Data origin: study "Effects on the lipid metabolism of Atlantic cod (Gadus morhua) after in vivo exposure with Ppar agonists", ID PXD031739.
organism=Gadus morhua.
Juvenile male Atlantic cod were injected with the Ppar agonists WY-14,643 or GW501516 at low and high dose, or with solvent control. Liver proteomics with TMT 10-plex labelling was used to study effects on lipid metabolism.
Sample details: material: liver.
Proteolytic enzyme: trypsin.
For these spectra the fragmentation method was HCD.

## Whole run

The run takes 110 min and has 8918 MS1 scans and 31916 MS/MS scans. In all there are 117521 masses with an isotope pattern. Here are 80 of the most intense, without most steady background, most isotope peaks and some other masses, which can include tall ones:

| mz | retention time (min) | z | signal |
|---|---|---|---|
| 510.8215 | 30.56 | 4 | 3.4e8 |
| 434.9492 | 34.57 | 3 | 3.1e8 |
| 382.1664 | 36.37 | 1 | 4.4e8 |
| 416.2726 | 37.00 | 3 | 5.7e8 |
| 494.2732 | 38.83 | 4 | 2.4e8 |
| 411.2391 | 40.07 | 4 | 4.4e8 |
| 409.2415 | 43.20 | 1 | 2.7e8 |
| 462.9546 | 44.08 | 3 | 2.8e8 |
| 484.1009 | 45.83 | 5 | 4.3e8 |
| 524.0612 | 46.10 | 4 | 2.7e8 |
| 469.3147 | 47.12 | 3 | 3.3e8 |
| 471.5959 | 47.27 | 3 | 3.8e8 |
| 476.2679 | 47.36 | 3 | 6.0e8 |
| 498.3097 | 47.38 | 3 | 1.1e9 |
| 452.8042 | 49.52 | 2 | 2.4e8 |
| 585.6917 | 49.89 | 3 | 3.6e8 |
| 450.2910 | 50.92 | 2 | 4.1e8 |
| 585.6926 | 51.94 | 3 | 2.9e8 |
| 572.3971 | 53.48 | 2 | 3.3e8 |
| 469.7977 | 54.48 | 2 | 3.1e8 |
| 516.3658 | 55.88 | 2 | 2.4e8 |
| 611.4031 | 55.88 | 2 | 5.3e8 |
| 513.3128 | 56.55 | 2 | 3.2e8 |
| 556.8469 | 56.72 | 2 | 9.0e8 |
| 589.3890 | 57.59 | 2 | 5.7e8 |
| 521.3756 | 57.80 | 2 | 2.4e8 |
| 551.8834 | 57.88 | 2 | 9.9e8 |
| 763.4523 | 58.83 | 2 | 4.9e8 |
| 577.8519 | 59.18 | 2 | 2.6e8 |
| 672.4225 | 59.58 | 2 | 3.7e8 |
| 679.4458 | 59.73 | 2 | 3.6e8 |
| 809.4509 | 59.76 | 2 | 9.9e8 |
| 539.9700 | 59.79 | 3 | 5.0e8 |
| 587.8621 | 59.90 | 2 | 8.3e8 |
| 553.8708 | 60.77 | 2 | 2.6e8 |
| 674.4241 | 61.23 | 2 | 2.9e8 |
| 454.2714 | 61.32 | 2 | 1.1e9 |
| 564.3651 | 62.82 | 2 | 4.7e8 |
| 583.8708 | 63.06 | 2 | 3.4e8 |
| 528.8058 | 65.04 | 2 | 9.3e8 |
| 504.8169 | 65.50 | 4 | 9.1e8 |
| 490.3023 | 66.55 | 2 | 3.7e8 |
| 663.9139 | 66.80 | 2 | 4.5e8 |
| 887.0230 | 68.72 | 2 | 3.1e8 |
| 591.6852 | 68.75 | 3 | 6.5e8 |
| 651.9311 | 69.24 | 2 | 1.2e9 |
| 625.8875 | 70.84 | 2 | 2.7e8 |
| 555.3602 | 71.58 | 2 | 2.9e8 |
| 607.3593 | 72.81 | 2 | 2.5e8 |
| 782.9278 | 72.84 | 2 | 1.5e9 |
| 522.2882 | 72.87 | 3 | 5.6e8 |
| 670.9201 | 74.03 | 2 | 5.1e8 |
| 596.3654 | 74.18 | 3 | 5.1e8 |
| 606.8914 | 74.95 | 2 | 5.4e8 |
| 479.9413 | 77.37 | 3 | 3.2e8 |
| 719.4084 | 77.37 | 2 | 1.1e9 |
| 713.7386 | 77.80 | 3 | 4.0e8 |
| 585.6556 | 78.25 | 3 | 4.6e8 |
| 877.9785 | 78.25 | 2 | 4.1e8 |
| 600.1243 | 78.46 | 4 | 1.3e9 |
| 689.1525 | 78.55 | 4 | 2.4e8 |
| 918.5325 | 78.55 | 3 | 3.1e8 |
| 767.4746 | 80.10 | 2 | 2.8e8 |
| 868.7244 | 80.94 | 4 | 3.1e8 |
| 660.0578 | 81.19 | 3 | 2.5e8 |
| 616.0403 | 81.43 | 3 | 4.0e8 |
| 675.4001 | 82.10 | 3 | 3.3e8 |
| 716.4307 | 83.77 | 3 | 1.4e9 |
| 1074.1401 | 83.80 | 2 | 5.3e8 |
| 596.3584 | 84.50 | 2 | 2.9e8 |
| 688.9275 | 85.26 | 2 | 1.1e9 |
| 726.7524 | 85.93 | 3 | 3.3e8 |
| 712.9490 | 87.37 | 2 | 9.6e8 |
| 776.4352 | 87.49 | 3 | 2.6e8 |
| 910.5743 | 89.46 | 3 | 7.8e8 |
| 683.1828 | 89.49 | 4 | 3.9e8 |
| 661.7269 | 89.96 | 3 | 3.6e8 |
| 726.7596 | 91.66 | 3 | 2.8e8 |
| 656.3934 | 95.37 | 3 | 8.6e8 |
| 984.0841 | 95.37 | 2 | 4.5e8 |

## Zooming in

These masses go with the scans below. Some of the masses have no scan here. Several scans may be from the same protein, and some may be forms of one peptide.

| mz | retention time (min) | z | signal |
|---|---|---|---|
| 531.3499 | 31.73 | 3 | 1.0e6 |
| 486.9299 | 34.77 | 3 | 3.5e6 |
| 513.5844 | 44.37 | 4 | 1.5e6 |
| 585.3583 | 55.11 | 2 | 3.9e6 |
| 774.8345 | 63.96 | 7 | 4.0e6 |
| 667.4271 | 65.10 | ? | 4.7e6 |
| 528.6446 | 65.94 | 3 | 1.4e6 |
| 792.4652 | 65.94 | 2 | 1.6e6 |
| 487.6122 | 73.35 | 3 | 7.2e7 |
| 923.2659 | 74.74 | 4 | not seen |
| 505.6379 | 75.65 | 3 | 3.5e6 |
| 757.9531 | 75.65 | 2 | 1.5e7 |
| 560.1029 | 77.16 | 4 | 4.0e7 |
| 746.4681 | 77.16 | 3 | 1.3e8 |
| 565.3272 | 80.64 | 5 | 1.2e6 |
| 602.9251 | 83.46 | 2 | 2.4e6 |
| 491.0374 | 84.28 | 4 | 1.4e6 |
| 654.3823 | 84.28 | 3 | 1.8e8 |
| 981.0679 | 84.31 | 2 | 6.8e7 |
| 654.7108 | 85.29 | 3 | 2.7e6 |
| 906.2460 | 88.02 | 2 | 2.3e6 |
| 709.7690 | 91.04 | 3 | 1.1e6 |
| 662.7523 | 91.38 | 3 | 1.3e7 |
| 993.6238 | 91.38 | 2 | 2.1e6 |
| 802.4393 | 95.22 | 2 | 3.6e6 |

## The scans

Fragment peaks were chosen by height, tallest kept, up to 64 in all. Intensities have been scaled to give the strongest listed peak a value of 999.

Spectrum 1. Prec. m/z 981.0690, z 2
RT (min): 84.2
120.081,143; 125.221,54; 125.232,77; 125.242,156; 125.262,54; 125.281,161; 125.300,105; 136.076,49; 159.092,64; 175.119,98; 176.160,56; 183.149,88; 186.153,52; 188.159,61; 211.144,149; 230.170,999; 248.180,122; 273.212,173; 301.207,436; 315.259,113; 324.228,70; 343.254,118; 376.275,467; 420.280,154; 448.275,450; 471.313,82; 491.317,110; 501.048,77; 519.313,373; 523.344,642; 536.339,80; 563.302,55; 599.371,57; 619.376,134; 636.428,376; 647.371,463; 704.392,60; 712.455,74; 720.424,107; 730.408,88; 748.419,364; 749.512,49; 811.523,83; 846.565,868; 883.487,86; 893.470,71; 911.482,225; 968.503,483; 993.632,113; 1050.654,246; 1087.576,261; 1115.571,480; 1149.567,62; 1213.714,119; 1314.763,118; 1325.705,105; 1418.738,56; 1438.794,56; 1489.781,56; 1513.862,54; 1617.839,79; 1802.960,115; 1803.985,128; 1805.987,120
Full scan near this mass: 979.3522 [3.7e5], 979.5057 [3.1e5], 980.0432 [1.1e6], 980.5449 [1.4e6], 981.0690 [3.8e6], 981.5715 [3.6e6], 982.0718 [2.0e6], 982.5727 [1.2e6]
Fragment ions: 376.275 (y1+), 523.344 (y2+), 636.428 (y3+), 749.512 (y4+), 846.565 (y5+), 993.632 (y6+), 1050.654 (y7+), 1213.714 (y8+), 1314.763 (y9+), 1513.862 (y11+), 301.207 (b1+), 448.275 (b2+), 519.313 (b3+), 647.371 (b4+), 748.419 (b5+), 911.482 (b6+), 968.503 (b7+), 1115.571 (b8+), 1325.705 (b10+), 1438.794 (b11+), 730.408 (b5-H2O+), 893.470 (b6-H2O+), 273.212 (a1+), 420.280 (a2+), 491.317 (a3+), 619.376 (a4+), 720.424 (a5+), 883.487 (a6+), 1087.576 (a8+), 183.149 (internal PI-CO), 211.144 (internal PI), 324.228 (internal PII), 120.081 (immonium F), 136.076 (immonium Y), 230.170 (cleaved tag)
Proposed peptides:
- (+229.16)-AFAQTYGFPIIFK(+229.16) (0.99)
From: Pyruvate carboxylase (pc, A0A8C5FNX4)

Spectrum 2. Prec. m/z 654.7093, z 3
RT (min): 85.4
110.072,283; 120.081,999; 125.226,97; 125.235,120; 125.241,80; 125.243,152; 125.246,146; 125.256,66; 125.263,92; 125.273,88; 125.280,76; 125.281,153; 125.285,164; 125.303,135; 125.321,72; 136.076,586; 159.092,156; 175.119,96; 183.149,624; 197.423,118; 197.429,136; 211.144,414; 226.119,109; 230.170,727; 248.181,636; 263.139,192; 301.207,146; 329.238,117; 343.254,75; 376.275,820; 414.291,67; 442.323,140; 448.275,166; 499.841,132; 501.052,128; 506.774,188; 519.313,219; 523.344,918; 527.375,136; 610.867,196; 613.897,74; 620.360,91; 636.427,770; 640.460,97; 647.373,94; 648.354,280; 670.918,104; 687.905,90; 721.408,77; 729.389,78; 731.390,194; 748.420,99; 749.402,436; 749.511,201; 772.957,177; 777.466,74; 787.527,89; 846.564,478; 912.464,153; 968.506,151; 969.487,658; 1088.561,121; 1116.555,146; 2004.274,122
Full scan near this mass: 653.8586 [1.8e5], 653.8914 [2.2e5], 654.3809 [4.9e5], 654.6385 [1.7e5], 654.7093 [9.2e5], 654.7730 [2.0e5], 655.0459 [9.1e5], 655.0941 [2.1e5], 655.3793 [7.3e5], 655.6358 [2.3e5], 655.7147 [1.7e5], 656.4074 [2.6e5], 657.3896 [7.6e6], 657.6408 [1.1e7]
Against scan 1, this peptide measures about 0.98 Da heavier. Shared peaks include that scan's b1+, b2+, b3+, y1+, y2+, y3+, y4+ and y5+. Moved by the same mass: scan 1's b4+ to 648.354, b5+ to 749.402, b6+ to 912.464, b7+ to 969.487, b8+ to 1116.555.
Fragment ions: 376.275 (y1+), 523.344 (y2+), 636.427 (y3+), 749.511 (y4+), 846.564 (y5+), 301.207 (b1+), 448.275 (b2+), 519.313 (b3+), 648.354 (b4+), 749.402 (b5+), 912.464 (b6+), 969.487 (b7+), 1116.555 (b8+), 731.390 (b5-H2O+), 620.360 (a4+), 721.408 (a5+), 1088.561 (a8+), 183.149 (internal PI-CO), 211.144 (internal PI), 120.081 (immonium F), 136.076 (immonium Y), 230.170 (cleaved tag)
Proposed peptides:
- (+229.16)-AFAQ(+0.98)TYGFPIIFK(+229.16) (0.98)
From: Pyruvate carboxylase (pc, A0A8C5FNX4)

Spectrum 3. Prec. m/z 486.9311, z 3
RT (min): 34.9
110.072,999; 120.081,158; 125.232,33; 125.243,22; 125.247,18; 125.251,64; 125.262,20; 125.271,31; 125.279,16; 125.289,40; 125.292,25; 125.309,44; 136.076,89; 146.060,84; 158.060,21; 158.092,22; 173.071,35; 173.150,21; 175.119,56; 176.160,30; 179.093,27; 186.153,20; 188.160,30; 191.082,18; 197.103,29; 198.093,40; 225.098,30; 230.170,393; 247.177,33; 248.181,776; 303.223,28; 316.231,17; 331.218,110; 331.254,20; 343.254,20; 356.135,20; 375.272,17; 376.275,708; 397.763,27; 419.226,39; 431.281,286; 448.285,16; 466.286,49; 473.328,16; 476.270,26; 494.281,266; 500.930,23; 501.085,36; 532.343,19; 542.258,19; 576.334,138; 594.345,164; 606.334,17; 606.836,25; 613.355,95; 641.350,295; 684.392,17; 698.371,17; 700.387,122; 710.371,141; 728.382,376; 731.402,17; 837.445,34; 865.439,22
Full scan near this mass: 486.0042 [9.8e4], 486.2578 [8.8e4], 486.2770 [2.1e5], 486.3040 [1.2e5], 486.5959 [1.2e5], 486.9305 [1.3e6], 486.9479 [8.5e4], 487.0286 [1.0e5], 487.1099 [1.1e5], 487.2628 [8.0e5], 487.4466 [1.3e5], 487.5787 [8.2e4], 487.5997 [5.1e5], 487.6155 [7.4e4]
Fragment ions: -
Proposed peptides: not identified

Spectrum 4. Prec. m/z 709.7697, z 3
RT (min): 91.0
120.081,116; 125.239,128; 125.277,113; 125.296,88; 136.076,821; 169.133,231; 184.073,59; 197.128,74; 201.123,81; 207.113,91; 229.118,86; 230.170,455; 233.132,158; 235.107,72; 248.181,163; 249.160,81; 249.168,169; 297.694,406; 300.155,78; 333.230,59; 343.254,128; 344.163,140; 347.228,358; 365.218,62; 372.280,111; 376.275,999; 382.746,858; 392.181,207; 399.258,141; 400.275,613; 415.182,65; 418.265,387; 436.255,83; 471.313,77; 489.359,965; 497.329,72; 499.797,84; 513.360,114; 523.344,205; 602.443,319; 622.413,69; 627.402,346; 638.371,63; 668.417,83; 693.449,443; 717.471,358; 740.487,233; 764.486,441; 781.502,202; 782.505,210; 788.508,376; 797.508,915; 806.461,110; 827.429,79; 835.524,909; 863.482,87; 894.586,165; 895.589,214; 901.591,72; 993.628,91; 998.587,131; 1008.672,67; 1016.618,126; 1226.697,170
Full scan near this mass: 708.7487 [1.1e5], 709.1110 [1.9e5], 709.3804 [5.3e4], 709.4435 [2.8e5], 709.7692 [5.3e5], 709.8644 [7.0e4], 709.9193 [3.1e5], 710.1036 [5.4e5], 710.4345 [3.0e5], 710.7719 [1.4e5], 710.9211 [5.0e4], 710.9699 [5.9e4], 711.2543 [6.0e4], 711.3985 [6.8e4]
Fragment ions: 376.275 (y1+), 489.359 (y2+), 602.443 (y3+), 717.471 (y4+), 788.508 (y5+), 901.591 (y6+), 1016.618 (y7+), 400.275 (b2+), 497.329 (b3+), 693.449 (b5+), 764.486 (b6+), 835.524 (b7+), 998.587 (b8+), 1226.697 (b10+), 638.371 (y9-NH3++), 372.280 (a2+), 169.133 (internal PV-CO), 197.128 (internal PV), 201.123 (internal LD-CO), 207.113 (internal AY-CO), 229.118 (internal LD), 235.107 (internal AY), 300.155 (internal DIA), 365.218 (internal PPVA), 392.181 (internal YLD), 415.182 (internal DIAD), 436.255 (internal PPVAA), 136.076 (immonium Y), 230.170 (cleaved tag)
Proposed peptides:
- (+229.16)-GLPPVAAYLDIADIIK(+229.16) (0.90)
From: Pyruvate carboxylase (pc, A0A8C5FNX4)

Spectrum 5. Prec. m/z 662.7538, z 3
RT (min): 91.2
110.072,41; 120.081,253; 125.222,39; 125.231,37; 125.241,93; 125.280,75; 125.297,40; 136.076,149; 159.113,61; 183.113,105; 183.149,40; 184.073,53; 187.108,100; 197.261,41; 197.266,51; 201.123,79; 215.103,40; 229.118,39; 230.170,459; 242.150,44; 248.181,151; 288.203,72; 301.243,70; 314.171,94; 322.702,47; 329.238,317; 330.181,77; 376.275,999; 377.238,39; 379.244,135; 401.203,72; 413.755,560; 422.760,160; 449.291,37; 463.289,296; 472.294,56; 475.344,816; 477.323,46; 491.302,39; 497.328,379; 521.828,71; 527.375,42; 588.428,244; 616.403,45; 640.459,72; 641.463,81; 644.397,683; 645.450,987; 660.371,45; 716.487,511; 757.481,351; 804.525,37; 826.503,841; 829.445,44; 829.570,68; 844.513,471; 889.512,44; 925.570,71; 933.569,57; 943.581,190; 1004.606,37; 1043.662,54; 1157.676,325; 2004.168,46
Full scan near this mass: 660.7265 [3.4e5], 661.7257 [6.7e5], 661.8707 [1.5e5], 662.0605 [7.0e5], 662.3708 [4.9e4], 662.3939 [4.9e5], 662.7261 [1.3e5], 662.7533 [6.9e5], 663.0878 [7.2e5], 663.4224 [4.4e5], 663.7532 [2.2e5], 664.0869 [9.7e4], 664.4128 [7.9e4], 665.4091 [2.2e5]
Fragment ions: 376.275 (y1+), 475.344 (y2+), 588.428 (y3+), 645.450 (y4+), 716.487 (y5+), 829.570 (y6+), 1043.662 (y8+), 329.238 (b1+), 497.328 (b3+), 644.397 (b4+), 757.481 (b5+), 844.513 (b6+), 943.581 (b7+), 1157.676 (b9+), 826.503 (b6-H2O+), 925.570 (b7-H2O+), 301.243 (a1+), 616.403 (a4+), 159.113 (internal SV-CO), 183.113 (internal LS-H2O), 187.108 (internal SV), 201.123 (internal LS), 215.103 (internal VD), 229.118 (internal DI), 242.150 (internal IAG), 314.171 (internal VVD), 401.203 (internal SVVD), 120.081 (immonium F), 230.170 (cleaved tag)
Proposed peptides:
- (+229.16)-VPAFLSVVDIAGLVK(+229.16) (0.99)
From: Obg-like ATPase 1 (OLA1, A0A8C4YXG3)

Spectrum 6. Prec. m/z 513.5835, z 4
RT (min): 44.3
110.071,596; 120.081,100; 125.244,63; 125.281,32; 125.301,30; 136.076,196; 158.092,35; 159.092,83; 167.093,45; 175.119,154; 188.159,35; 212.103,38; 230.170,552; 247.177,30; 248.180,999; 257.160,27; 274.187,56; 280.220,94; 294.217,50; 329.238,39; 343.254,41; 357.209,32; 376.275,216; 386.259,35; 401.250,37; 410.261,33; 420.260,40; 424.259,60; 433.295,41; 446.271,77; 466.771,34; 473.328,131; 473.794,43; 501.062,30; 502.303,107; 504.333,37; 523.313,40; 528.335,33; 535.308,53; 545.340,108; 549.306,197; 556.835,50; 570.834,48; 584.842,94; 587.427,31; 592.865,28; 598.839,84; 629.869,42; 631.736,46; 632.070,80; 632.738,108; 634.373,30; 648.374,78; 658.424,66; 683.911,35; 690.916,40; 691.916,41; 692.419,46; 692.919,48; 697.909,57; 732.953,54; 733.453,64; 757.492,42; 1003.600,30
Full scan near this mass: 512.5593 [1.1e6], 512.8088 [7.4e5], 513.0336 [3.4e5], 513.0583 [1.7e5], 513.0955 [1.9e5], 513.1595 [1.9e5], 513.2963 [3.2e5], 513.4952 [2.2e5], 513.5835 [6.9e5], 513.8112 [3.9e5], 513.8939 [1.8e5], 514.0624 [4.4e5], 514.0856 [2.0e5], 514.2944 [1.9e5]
Fragment ions: 376.275 (y1+), 473.328 (y2+), 732.953 (y8++), 587.427 (b1+), 294.217 (b1++), 120.081 (immonium F), 136.076 (immonium Y), 230.170 (cleaved tag), 733.453 (y8++ iso1)
Proposed peptides:
- (+229.16)-K(+229.16)PNIYFK(+229.16)PK(+229.16) (0.90)
From: Developmentally regulated GTP binding protein 2 (DRG2, A0A8C4ZCY5)

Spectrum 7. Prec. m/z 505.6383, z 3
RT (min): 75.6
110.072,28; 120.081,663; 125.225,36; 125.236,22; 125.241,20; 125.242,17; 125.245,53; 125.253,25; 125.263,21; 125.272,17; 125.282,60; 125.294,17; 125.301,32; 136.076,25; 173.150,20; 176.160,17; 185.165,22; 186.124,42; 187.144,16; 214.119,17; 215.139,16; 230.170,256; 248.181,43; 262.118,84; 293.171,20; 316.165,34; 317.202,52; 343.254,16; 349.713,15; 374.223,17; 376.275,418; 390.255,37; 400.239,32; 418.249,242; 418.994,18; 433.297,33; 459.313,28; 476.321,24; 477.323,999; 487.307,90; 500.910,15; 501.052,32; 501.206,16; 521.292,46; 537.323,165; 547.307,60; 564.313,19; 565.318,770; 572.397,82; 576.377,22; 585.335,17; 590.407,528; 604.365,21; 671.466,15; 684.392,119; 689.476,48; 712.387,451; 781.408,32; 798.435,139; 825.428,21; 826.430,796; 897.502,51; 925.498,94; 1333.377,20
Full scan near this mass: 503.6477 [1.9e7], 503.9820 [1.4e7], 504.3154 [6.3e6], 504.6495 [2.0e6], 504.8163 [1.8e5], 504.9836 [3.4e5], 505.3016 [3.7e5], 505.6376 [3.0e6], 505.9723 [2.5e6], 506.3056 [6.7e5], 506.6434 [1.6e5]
Fragment ions: 376.275 (y1+), 477.323 (y2+), 590.407 (y3+), 689.476 (y4+), 317.202 (b1+), 418.249 (b2+), 565.318 (b3+), 712.387 (b4+), 826.430 (b5+), 925.498 (b6+), 459.313 (y2-H2O+), 572.397 (y3-H2O+), 671.466 (y4-H2O+), 400.239 (b2-H2O+), 547.307 (b3-H2O+), 390.255 (a2+), 537.323 (a3+), 684.392 (a4+), 798.435 (a5+), 897.502 (a6+), 186.124 (internal NV-CO), 187.144 (internal LT-CO), 214.119 (internal NV), 215.139 (internal LT), 262.118 (internal FN), 120.081 (immonium F), 230.170 (cleaved tag)
Proposed peptides:
- (+229.16)-STFFNVLTK(+229.16) (0.99)
From: Obg-like ATPase 1 (OLA1, A0A8C4YXG3)

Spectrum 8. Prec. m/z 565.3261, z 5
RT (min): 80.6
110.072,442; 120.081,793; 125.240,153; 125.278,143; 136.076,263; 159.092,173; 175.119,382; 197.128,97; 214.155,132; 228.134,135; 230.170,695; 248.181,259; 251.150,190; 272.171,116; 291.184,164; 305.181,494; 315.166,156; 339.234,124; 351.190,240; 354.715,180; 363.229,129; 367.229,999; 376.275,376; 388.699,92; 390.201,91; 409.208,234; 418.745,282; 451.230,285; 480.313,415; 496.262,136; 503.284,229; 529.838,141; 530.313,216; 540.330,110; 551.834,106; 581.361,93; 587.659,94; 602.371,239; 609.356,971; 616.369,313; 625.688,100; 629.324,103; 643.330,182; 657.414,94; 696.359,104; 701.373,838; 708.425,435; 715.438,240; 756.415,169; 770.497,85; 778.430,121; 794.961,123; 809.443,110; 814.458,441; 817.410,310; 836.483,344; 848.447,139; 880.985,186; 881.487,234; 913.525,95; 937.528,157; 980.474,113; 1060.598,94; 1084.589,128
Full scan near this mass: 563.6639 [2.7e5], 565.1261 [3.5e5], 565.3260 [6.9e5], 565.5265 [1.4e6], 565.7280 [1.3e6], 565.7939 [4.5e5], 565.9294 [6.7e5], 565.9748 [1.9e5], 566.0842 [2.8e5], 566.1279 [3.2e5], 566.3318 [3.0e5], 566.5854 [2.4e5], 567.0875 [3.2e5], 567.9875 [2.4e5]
Fragment ions: 175.119 (y1+), 451.230 (y3+), 701.373 (y5+), 351.190 (y5++), 814.458 (y6+), 913.525 (y7+), 1084.589 (y9+), 794.961 (y11++), 530.313 (y11+++), 880.985 (y13++), 587.659 (y13+++), 937.528 (y14++), 367.229 (b1+), 480.313 (b2+), 609.356 (b3+), 305.181 (b3++), 708.425 (b4+), 354.715 (b4++), 836.483 (b5+), 418.745 (b5++), 339.234 (a1+), 581.361 (a3+), 228.134 (internal VQ), 251.150 (internal IH), 390.201 (internal LFE), 110.072 (immonium H), 120.081 (immonium F), 230.170 (cleaved tag), 881.487 (y13++ iso1)
Proposed peptides:
- (+229.16)-HIEVQILGDK(+229.16)FGNVIHLFER (0.99)
From: Pyruvate carboxylase (pc, A0A8C5FNX4)
Apparently also in the isolation window: (+229.16)-FHDFLGDSWGILFSHPR, charge 4, m/z 565.79; its peaks: 272.171 (y2+), 496.262 (y4+), 629.324 (b3+), 643.330 (y5+), 756.415 (y6+)

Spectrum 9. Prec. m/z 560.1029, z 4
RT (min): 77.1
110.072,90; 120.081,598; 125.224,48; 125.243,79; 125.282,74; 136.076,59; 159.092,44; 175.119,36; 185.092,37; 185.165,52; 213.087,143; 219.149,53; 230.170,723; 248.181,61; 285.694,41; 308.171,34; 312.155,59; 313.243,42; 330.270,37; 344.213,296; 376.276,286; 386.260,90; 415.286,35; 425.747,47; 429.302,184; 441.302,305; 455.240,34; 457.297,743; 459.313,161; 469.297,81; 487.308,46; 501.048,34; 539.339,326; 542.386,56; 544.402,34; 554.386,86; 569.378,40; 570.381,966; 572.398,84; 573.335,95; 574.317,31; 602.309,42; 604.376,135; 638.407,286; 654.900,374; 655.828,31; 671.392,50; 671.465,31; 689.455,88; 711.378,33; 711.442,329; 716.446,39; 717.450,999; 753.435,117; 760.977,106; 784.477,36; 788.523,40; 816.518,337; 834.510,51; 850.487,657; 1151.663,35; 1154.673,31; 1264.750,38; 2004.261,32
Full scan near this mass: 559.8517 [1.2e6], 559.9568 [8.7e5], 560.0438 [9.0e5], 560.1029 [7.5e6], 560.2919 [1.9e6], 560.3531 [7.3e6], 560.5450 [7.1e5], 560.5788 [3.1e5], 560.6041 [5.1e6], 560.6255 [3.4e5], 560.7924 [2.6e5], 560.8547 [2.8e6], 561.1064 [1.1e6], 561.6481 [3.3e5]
Fragment ions: 376.276 (y1+), 539.339 (y2+), 638.407 (y3+), 753.435 (y4+), 850.487 (y5+), 425.747 (y5++), 604.376 (y6++), 654.900 (y7++), 711.442 (y8++), 760.977 (y9++), 834.510 (y10++), 344.213 (b1+), 457.297 (b2+), 570.381 (b3+), 717.450 (b4+), 816.518 (b5+), 429.302 (a2+), 542.386 (a3+), 689.455 (a4+), 788.523 (a5+), 185.092 (internal PD-CO), 213.087 (internal PD), 312.155 (internal PDV), 441.302 (internal TK(+229.16)-H2O), 459.313 (internal TK(+229.16)), 554.386 (internal ITK(+229.16)-H2O), 572.398 (internal ITK(+229.16)), 671.392 (internal TK(+229.16)PD), 671.465 (internal VITK(+229.16)), 120.081 (immonium F), 136.076 (immonium Y), 230.170 (cleaved tag)
Proposed peptides:
- (+229.16)-NILFVITK(+229.16)PDVYK(+229.16) (0.99)
From: NAC-A/B domain-containing protein (naca, A0A8C5A6E0)

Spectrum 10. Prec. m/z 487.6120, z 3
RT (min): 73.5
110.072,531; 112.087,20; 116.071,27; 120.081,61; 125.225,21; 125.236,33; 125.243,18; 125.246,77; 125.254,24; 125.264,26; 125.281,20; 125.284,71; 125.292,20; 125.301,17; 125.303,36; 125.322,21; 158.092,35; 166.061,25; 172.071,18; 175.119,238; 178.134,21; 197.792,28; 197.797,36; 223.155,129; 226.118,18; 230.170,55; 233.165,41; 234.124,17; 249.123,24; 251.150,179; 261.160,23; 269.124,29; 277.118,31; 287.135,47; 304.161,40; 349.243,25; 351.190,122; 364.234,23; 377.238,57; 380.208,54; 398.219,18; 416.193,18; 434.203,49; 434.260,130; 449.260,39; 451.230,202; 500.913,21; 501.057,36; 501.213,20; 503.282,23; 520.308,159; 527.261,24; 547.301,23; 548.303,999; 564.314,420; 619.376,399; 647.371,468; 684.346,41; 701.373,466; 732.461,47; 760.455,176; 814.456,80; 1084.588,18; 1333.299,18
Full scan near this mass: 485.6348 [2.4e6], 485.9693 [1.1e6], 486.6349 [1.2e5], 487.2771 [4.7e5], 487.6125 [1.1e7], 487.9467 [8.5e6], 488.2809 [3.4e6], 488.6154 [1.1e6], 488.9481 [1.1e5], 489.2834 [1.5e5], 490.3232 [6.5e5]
Against scan 8, this peptide measures about 1361.78 Da lighter. Recurring here: that scan's y1+, y3+, y5+, y5++, y6+ and y9+.
Fragment ions: 175.119 (y1+), 304.161 (y2+), 451.230 (y3+), 226.118 (y3++), 564.314 (y4+), 701.373 (y5+), 351.190 (y5++), 814.456 (y6+), 1084.588 (y9+), 377.238 (b1+), 434.260 (b2+), 548.303 (b3+), 647.371 (b4+), 760.455 (b5+), 449.260 (b6++), 158.092 (y1-NH3+), 287.135 (y2-NH3+), 434.203 (y3-NH3+), 684.346 (y5-NH3+), 349.243 (a1+), 520.308 (a3+), 619.376 (a4+), 732.461 (a5+), 172.071 (internal GN), 223.155 (internal IH-CO), 233.165 (internal LF-CO), 249.123 (internal FE-CO), 251.150 (internal IH), 261.160 (internal LF), 277.118 (internal FE), 364.234 (internal IHL), 398.219 (internal HLF), 527.261 (internal HLFE), 110.072 (immonium H), 112.087 (immonium R-NH3), 120.081 (immonium F), 230.170 (cleaved tag)
Proposed peptides:
- (+229.16)-FGNVIHLFER (0.99)
From: Pyruvate carboxylase (pc, A0A8C5FNX4)

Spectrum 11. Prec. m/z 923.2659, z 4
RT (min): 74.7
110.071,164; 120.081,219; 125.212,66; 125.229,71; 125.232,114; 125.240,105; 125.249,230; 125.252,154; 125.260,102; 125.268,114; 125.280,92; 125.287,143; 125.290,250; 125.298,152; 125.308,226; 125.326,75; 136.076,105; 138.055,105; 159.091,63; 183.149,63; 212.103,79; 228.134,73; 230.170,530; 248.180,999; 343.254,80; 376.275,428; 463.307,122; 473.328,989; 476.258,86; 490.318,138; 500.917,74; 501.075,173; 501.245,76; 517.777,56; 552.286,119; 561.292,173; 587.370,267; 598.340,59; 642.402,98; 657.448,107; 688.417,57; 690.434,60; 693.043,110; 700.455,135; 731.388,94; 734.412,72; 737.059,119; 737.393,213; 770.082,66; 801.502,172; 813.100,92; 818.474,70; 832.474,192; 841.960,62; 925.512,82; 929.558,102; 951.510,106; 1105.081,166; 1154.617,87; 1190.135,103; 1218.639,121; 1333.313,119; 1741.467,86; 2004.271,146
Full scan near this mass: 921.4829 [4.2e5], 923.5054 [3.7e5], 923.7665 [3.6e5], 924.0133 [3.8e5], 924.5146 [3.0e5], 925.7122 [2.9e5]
Fragment ions: -
Proposed peptides: no reliable match

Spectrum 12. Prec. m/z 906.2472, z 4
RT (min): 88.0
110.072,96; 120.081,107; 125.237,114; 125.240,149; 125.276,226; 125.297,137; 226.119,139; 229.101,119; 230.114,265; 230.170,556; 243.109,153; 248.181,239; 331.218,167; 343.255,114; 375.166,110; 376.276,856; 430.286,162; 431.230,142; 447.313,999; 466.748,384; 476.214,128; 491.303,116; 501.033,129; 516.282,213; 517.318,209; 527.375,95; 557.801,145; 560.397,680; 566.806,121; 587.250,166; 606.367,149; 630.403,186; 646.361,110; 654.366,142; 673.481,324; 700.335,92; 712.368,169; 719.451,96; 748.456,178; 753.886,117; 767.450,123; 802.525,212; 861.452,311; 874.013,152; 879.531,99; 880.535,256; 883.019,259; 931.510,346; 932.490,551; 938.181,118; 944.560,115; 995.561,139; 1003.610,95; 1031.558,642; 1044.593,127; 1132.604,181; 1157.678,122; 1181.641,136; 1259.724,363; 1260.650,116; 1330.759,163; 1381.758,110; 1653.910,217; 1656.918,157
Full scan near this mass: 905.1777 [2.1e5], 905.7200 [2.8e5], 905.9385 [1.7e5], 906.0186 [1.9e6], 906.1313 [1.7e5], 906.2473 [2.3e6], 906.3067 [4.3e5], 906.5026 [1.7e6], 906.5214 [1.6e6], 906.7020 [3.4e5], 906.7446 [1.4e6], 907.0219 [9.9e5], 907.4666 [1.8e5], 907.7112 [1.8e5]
Fragment ions: 376.276 (y1+), 447.313 (y2+), 560.397 (y3+), 673.481 (y4+), 802.525 (y5+), 1259.724 (y9+), 1330.759 (y10+), 343.255 (b1+), 430.286 (b2+), 646.361 (b4+), 861.452 (b6+), 932.490 (b7+), 1031.558 (b8+), 1132.604 (b9+), 1653.910 (y13-H2O+), 229.101 (internal PM), 230.114 (internal TQ), 243.109 (internal QN), 587.250 (internal PMTQE), 700.335 (internal PMTQEL), 230.170 (cleaved tag)
Proposed peptides:
- (+229.16)-ISESSQAVTQYTLALQNQVAPMTQELLAK(+229.16) isolated at M+1 (0.95)
From: Apolipoprotein A-IV (LOC115535852, A0A8C5FHR5)

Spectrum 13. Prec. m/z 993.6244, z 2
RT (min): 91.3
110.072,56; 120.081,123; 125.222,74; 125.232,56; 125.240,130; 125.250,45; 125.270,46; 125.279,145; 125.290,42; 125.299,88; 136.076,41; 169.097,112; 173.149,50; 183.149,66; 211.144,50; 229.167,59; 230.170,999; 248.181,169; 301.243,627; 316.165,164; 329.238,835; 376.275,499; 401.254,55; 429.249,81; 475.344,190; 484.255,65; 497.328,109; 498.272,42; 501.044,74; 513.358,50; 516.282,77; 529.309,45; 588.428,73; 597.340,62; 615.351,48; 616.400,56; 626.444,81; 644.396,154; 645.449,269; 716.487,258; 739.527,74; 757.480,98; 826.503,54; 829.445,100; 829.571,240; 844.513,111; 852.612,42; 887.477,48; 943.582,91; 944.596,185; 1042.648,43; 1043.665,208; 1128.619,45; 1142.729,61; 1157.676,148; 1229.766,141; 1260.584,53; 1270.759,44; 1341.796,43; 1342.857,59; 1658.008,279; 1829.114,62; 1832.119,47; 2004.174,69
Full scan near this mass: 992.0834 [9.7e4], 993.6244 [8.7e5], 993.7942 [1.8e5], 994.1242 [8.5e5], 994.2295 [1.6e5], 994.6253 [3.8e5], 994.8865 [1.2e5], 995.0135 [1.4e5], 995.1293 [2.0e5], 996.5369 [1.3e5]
Same neutral mass as scan 5, at another charge and at about the same time. Recurring here: scan 5's b9+, y1+, y2+, y3+, y4+, y5+, y6+ and y8+.
Fragment ions: 376.275 (y1+), 475.344 (y2+), 588.428 (y3+), 645.449 (y4+), 716.487 (y5+), 829.571 (y6+), 944.596 (y7+), 1043.665 (y8+), 1142.729 (y9+), 1229.766 (y10+), 1342.857 (y11+), 1658.008 (y14+), 329.238 (b1+), 497.328 (b3+), 644.396 (b4+), 757.480 (b5+), 844.513 (b6+), 943.582 (b7+), 1042.648 (b8+), 1157.676 (b9+), 1270.759 (b10+), 1341.796 (b11+), 826.503 (b6-H2O+), 301.243 (a1+), 616.400 (a4+), 169.097 (internal PA), 316.165 (internal PAF), 429.249 (internal PAFL), 516.282 (internal PAFLS), 615.351 (internal PAFLSV), 120.081 (immonium F), 230.170 (cleaved tag)
Proposed peptides:
- (+229.16)-VPAFLSVVDIAGLVK(+229.16) (0.99)
From: Obg-like ATPase 1 (OLA1, A0A8C4YXG3)

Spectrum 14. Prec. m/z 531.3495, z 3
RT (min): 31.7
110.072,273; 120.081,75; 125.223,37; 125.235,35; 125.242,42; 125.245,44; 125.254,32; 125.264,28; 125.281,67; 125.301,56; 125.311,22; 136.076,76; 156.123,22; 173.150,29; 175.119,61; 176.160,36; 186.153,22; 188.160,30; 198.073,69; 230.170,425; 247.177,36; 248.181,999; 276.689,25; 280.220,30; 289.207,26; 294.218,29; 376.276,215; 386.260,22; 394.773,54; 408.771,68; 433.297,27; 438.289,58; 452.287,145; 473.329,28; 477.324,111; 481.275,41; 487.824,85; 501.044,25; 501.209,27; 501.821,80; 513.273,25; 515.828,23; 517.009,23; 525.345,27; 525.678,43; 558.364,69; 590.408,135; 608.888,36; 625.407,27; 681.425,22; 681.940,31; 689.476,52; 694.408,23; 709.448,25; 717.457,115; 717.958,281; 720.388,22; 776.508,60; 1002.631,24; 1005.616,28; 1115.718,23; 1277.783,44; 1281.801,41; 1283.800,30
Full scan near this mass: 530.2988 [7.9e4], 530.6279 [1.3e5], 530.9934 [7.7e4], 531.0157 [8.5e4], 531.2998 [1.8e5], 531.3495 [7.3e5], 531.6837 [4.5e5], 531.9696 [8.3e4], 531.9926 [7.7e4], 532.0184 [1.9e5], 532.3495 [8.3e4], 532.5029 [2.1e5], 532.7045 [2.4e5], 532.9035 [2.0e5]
Fragment ions: 376.276 (y1+), 477.324 (y2+), 590.408 (y3+), 689.476 (y4+), 776.508 (y5+), 1005.616 (y7+), 294.218 (b1++), 408.771 (b3++), 452.287 (b4++), 1002.631 (b5+), 501.821 (b5++), 1115.718 (b6+), 558.364 (b6++), 608.888 (b7++), 525.345 (precursor-H2O+++), 525.678 (precursor-NH3+++), 230.170 (cleaved tag)
Proposed peptides:
- (+229.16)-K(+229.16)TQSVLTK(+229.16) (0.99)
From: Obg-like ATPase 1 (OLA1, A0A8C4YXG3)

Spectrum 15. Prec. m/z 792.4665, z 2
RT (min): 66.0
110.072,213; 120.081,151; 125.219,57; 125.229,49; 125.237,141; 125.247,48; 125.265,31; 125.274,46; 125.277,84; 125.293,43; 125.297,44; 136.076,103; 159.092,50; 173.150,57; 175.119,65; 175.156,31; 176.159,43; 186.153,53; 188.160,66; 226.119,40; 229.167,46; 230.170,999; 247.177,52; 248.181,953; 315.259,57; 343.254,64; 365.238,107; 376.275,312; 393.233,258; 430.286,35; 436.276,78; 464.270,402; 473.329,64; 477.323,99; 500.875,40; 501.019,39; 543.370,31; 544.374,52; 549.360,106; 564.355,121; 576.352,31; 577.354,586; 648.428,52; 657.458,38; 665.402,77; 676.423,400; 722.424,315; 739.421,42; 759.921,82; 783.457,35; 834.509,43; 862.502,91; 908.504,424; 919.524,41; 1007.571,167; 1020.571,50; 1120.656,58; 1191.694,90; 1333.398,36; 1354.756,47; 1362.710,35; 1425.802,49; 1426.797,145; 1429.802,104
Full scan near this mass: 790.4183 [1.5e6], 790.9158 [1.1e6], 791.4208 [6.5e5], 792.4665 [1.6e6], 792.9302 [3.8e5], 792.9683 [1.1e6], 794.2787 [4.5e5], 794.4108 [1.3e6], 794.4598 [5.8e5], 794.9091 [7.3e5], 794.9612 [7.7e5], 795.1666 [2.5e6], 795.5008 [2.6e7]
Fragment ions: 376.275 (y1+), 477.323 (y2+), 564.355 (y3+), 665.402 (y4+), 722.424 (y5+), 908.504 (y6+), 1007.571 (y7+), 1120.656 (y8+), 1191.694 (y9+), 393.233 (b1+), 464.270 (b2+), 577.354 (b3+), 676.423 (b4+), 862.502 (b5+), 919.524 (b6+), 1020.571 (b7+), 365.238 (a1+), 436.276 (a2+), 549.360 (a3+), 648.428 (a4+), 834.509 (a5+), 783.457 (precursor-H2O++), 136.076 (immonium Y), 159.092 (immonium W), 230.170 (cleaved tag)
Proposed peptides:
- (+229.16)-YALVWGTSTK(+229.16) (0.99)
From: Developmentally regulated GTP binding protein 2 (DRG2, A0A8C4ZCY5)

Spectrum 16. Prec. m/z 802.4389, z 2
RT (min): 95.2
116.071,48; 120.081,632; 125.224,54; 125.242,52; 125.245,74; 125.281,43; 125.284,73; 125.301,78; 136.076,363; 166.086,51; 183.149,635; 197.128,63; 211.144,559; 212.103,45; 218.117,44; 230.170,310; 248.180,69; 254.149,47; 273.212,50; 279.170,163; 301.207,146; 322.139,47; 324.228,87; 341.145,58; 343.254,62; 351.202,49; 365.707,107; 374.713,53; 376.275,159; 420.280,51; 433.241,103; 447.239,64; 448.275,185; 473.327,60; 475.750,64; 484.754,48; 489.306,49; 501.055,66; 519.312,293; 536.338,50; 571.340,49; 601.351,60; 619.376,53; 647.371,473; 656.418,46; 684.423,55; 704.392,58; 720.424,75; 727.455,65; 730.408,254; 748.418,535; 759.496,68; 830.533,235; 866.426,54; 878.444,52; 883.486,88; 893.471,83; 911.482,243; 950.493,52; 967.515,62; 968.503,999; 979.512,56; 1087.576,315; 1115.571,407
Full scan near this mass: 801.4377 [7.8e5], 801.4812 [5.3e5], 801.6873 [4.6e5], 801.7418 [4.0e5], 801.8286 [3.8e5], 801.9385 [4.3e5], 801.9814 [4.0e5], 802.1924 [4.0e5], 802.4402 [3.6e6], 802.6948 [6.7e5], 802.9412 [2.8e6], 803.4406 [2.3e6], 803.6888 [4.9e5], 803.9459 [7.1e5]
Compared with scan 1, this peptide measures about 357.26 Da lighter. The peaks in common include that scan's b1+, b2+, b3+, b4+, b5+, b6+, b7+ and b8+. Moved by the same mass: scan 1's y2+ to 166.086 (y1+ here), y3+ to 279.170 (y2+ here), y5+ to 489.306 (y4+ here).
Fragment ions: 166.086 (y1+), 279.170 (y2+), 489.306 (y4+), 301.207 (b1+), 448.275 (b2+), 519.312 (b3+), 647.371 (b4+), 748.418 (b5+), 911.482 (b6+), 968.503 (b7+), 1115.571 (b8+), 730.408 (b5-H2O+), 893.471 (b6-H2O+), 950.493 (b7-H2O+), 273.212 (a1+), 420.280 (a2+), 619.376 (a4+), 720.424 (a5+), 883.486 (a6+), 1087.576 (a8+), 183.149 (internal PI-CO), 211.144 (internal PI), 322.139 (internal TYG), 324.228 (internal PII), 120.081 (immonium F), 136.076 (immonium Y), 230.170 (cleaved tag)
Proposed peptides:
- (+229.16)-AFAQTYGFPIIF (0.99)
From: Pyruvate carboxylase (pc, A0A8C5FNX4)

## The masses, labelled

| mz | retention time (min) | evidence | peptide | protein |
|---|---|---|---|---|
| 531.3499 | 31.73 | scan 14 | (+229.16)-K(+229.16)TQSVLTK(+229.16) | OLA1 |
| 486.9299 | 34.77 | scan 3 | unassigned | - |
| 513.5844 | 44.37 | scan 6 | (+229.16)-K(+229.16)PNIYFK(+229.16)PK(+229.16) | DRG2 |
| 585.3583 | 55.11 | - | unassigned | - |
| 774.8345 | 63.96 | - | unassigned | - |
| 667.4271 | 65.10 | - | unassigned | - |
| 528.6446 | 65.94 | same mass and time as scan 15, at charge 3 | (+229.16)-YALVWGTSTK(+229.16) | DRG2 |
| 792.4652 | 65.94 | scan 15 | (+229.16)-YALVWGTSTK(+229.16) | DRG2 |
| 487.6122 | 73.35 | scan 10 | (+229.16)-FGNVIHLFER | Pyruvate carboxylase (A0A8C5FNX4) |
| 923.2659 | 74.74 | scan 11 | unassigned | - |
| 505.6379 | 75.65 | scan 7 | (+229.16)-STFFNVLTK(+229.16) | OLA1 |
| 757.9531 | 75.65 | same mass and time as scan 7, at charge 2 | (+229.16)-STFFNVLTK(+229.16) | OLA1 |
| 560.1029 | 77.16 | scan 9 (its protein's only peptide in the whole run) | (+229.16)-NILFVITK(+229.16)PDVYK(+229.16) | naca (rests on one peptide) |
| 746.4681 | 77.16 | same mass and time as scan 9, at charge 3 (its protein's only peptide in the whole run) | (+229.16)-NILFVITK(+229.16)PDVYK(+229.16) | naca (rests on one peptide) |
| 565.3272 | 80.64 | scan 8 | (+229.16)-HIEVQILGDK(+229.16)FGNVIHLFER | Pyruvate carboxylase (A0A8C5FNX4) |
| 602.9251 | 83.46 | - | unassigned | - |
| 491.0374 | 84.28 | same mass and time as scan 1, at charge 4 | (+229.16)-AFAQTYGFPIIFK(+229.16) | Pyruvate carboxylase (A0A8C5FNX4) |
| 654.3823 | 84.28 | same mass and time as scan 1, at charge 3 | (+229.16)-AFAQTYGFPIIFK(+229.16) | Pyruvate carboxylase (A0A8C5FNX4) |
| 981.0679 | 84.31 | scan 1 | (+229.16)-AFAQTYGFPIIFK(+229.16) | Pyruvate carboxylase (A0A8C5FNX4) |
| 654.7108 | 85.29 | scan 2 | (+229.16)-AFAQ(+0.98)TYGFPIIFK(+229.16) | Pyruvate carboxylase (A0A8C5FNX4) |
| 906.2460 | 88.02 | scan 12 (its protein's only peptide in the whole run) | (+229.16)-ISESSQAVTQYTLALQNQVAPMTQELLAK(+229.16) isolated at M+1 | Apolipoprotein A-IV (A0A8C5FHR5) (rests on one peptide) |
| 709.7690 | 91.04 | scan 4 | (+229.16)-GLPPVAAYLDIADIIK(+229.16) | Pyruvate carboxylase (A0A8C5FNX4) |
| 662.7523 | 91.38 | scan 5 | (+229.16)-VPAFLSVVDIAGLVK(+229.16) | OLA1 |
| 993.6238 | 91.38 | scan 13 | (+229.16)-VPAFLSVVDIAGLVK(+229.16) | OLA1 |
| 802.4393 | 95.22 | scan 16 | (+229.16)-AFAQTYGFPIIF | Pyruvate carboxylase (A0A8C5FNX4) |

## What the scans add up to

- Scans 1, 2, 4, 8, 10 and 16: 5 peptides of Pyruvate carboxylase (pc, A0A8C5FNX4). These scans cover residues 134-149, 227-239 and 289-308 of its 1225 residues.
- Scans 5, 7, 13 and 14: 3 peptides of Obg-like ATPase 1 (OLA1, A0A8C4YXG3). These scans cover residues 44-52, 92-106 and 295-302 of its 405 residues.
- Scans 6 and 15: 2 peptides of Developmentally regulated GTP binding protein 2 (DRG2, A0A8C4ZCY5). These scans cover residues 174-182 and 332-341 of its 364 residues.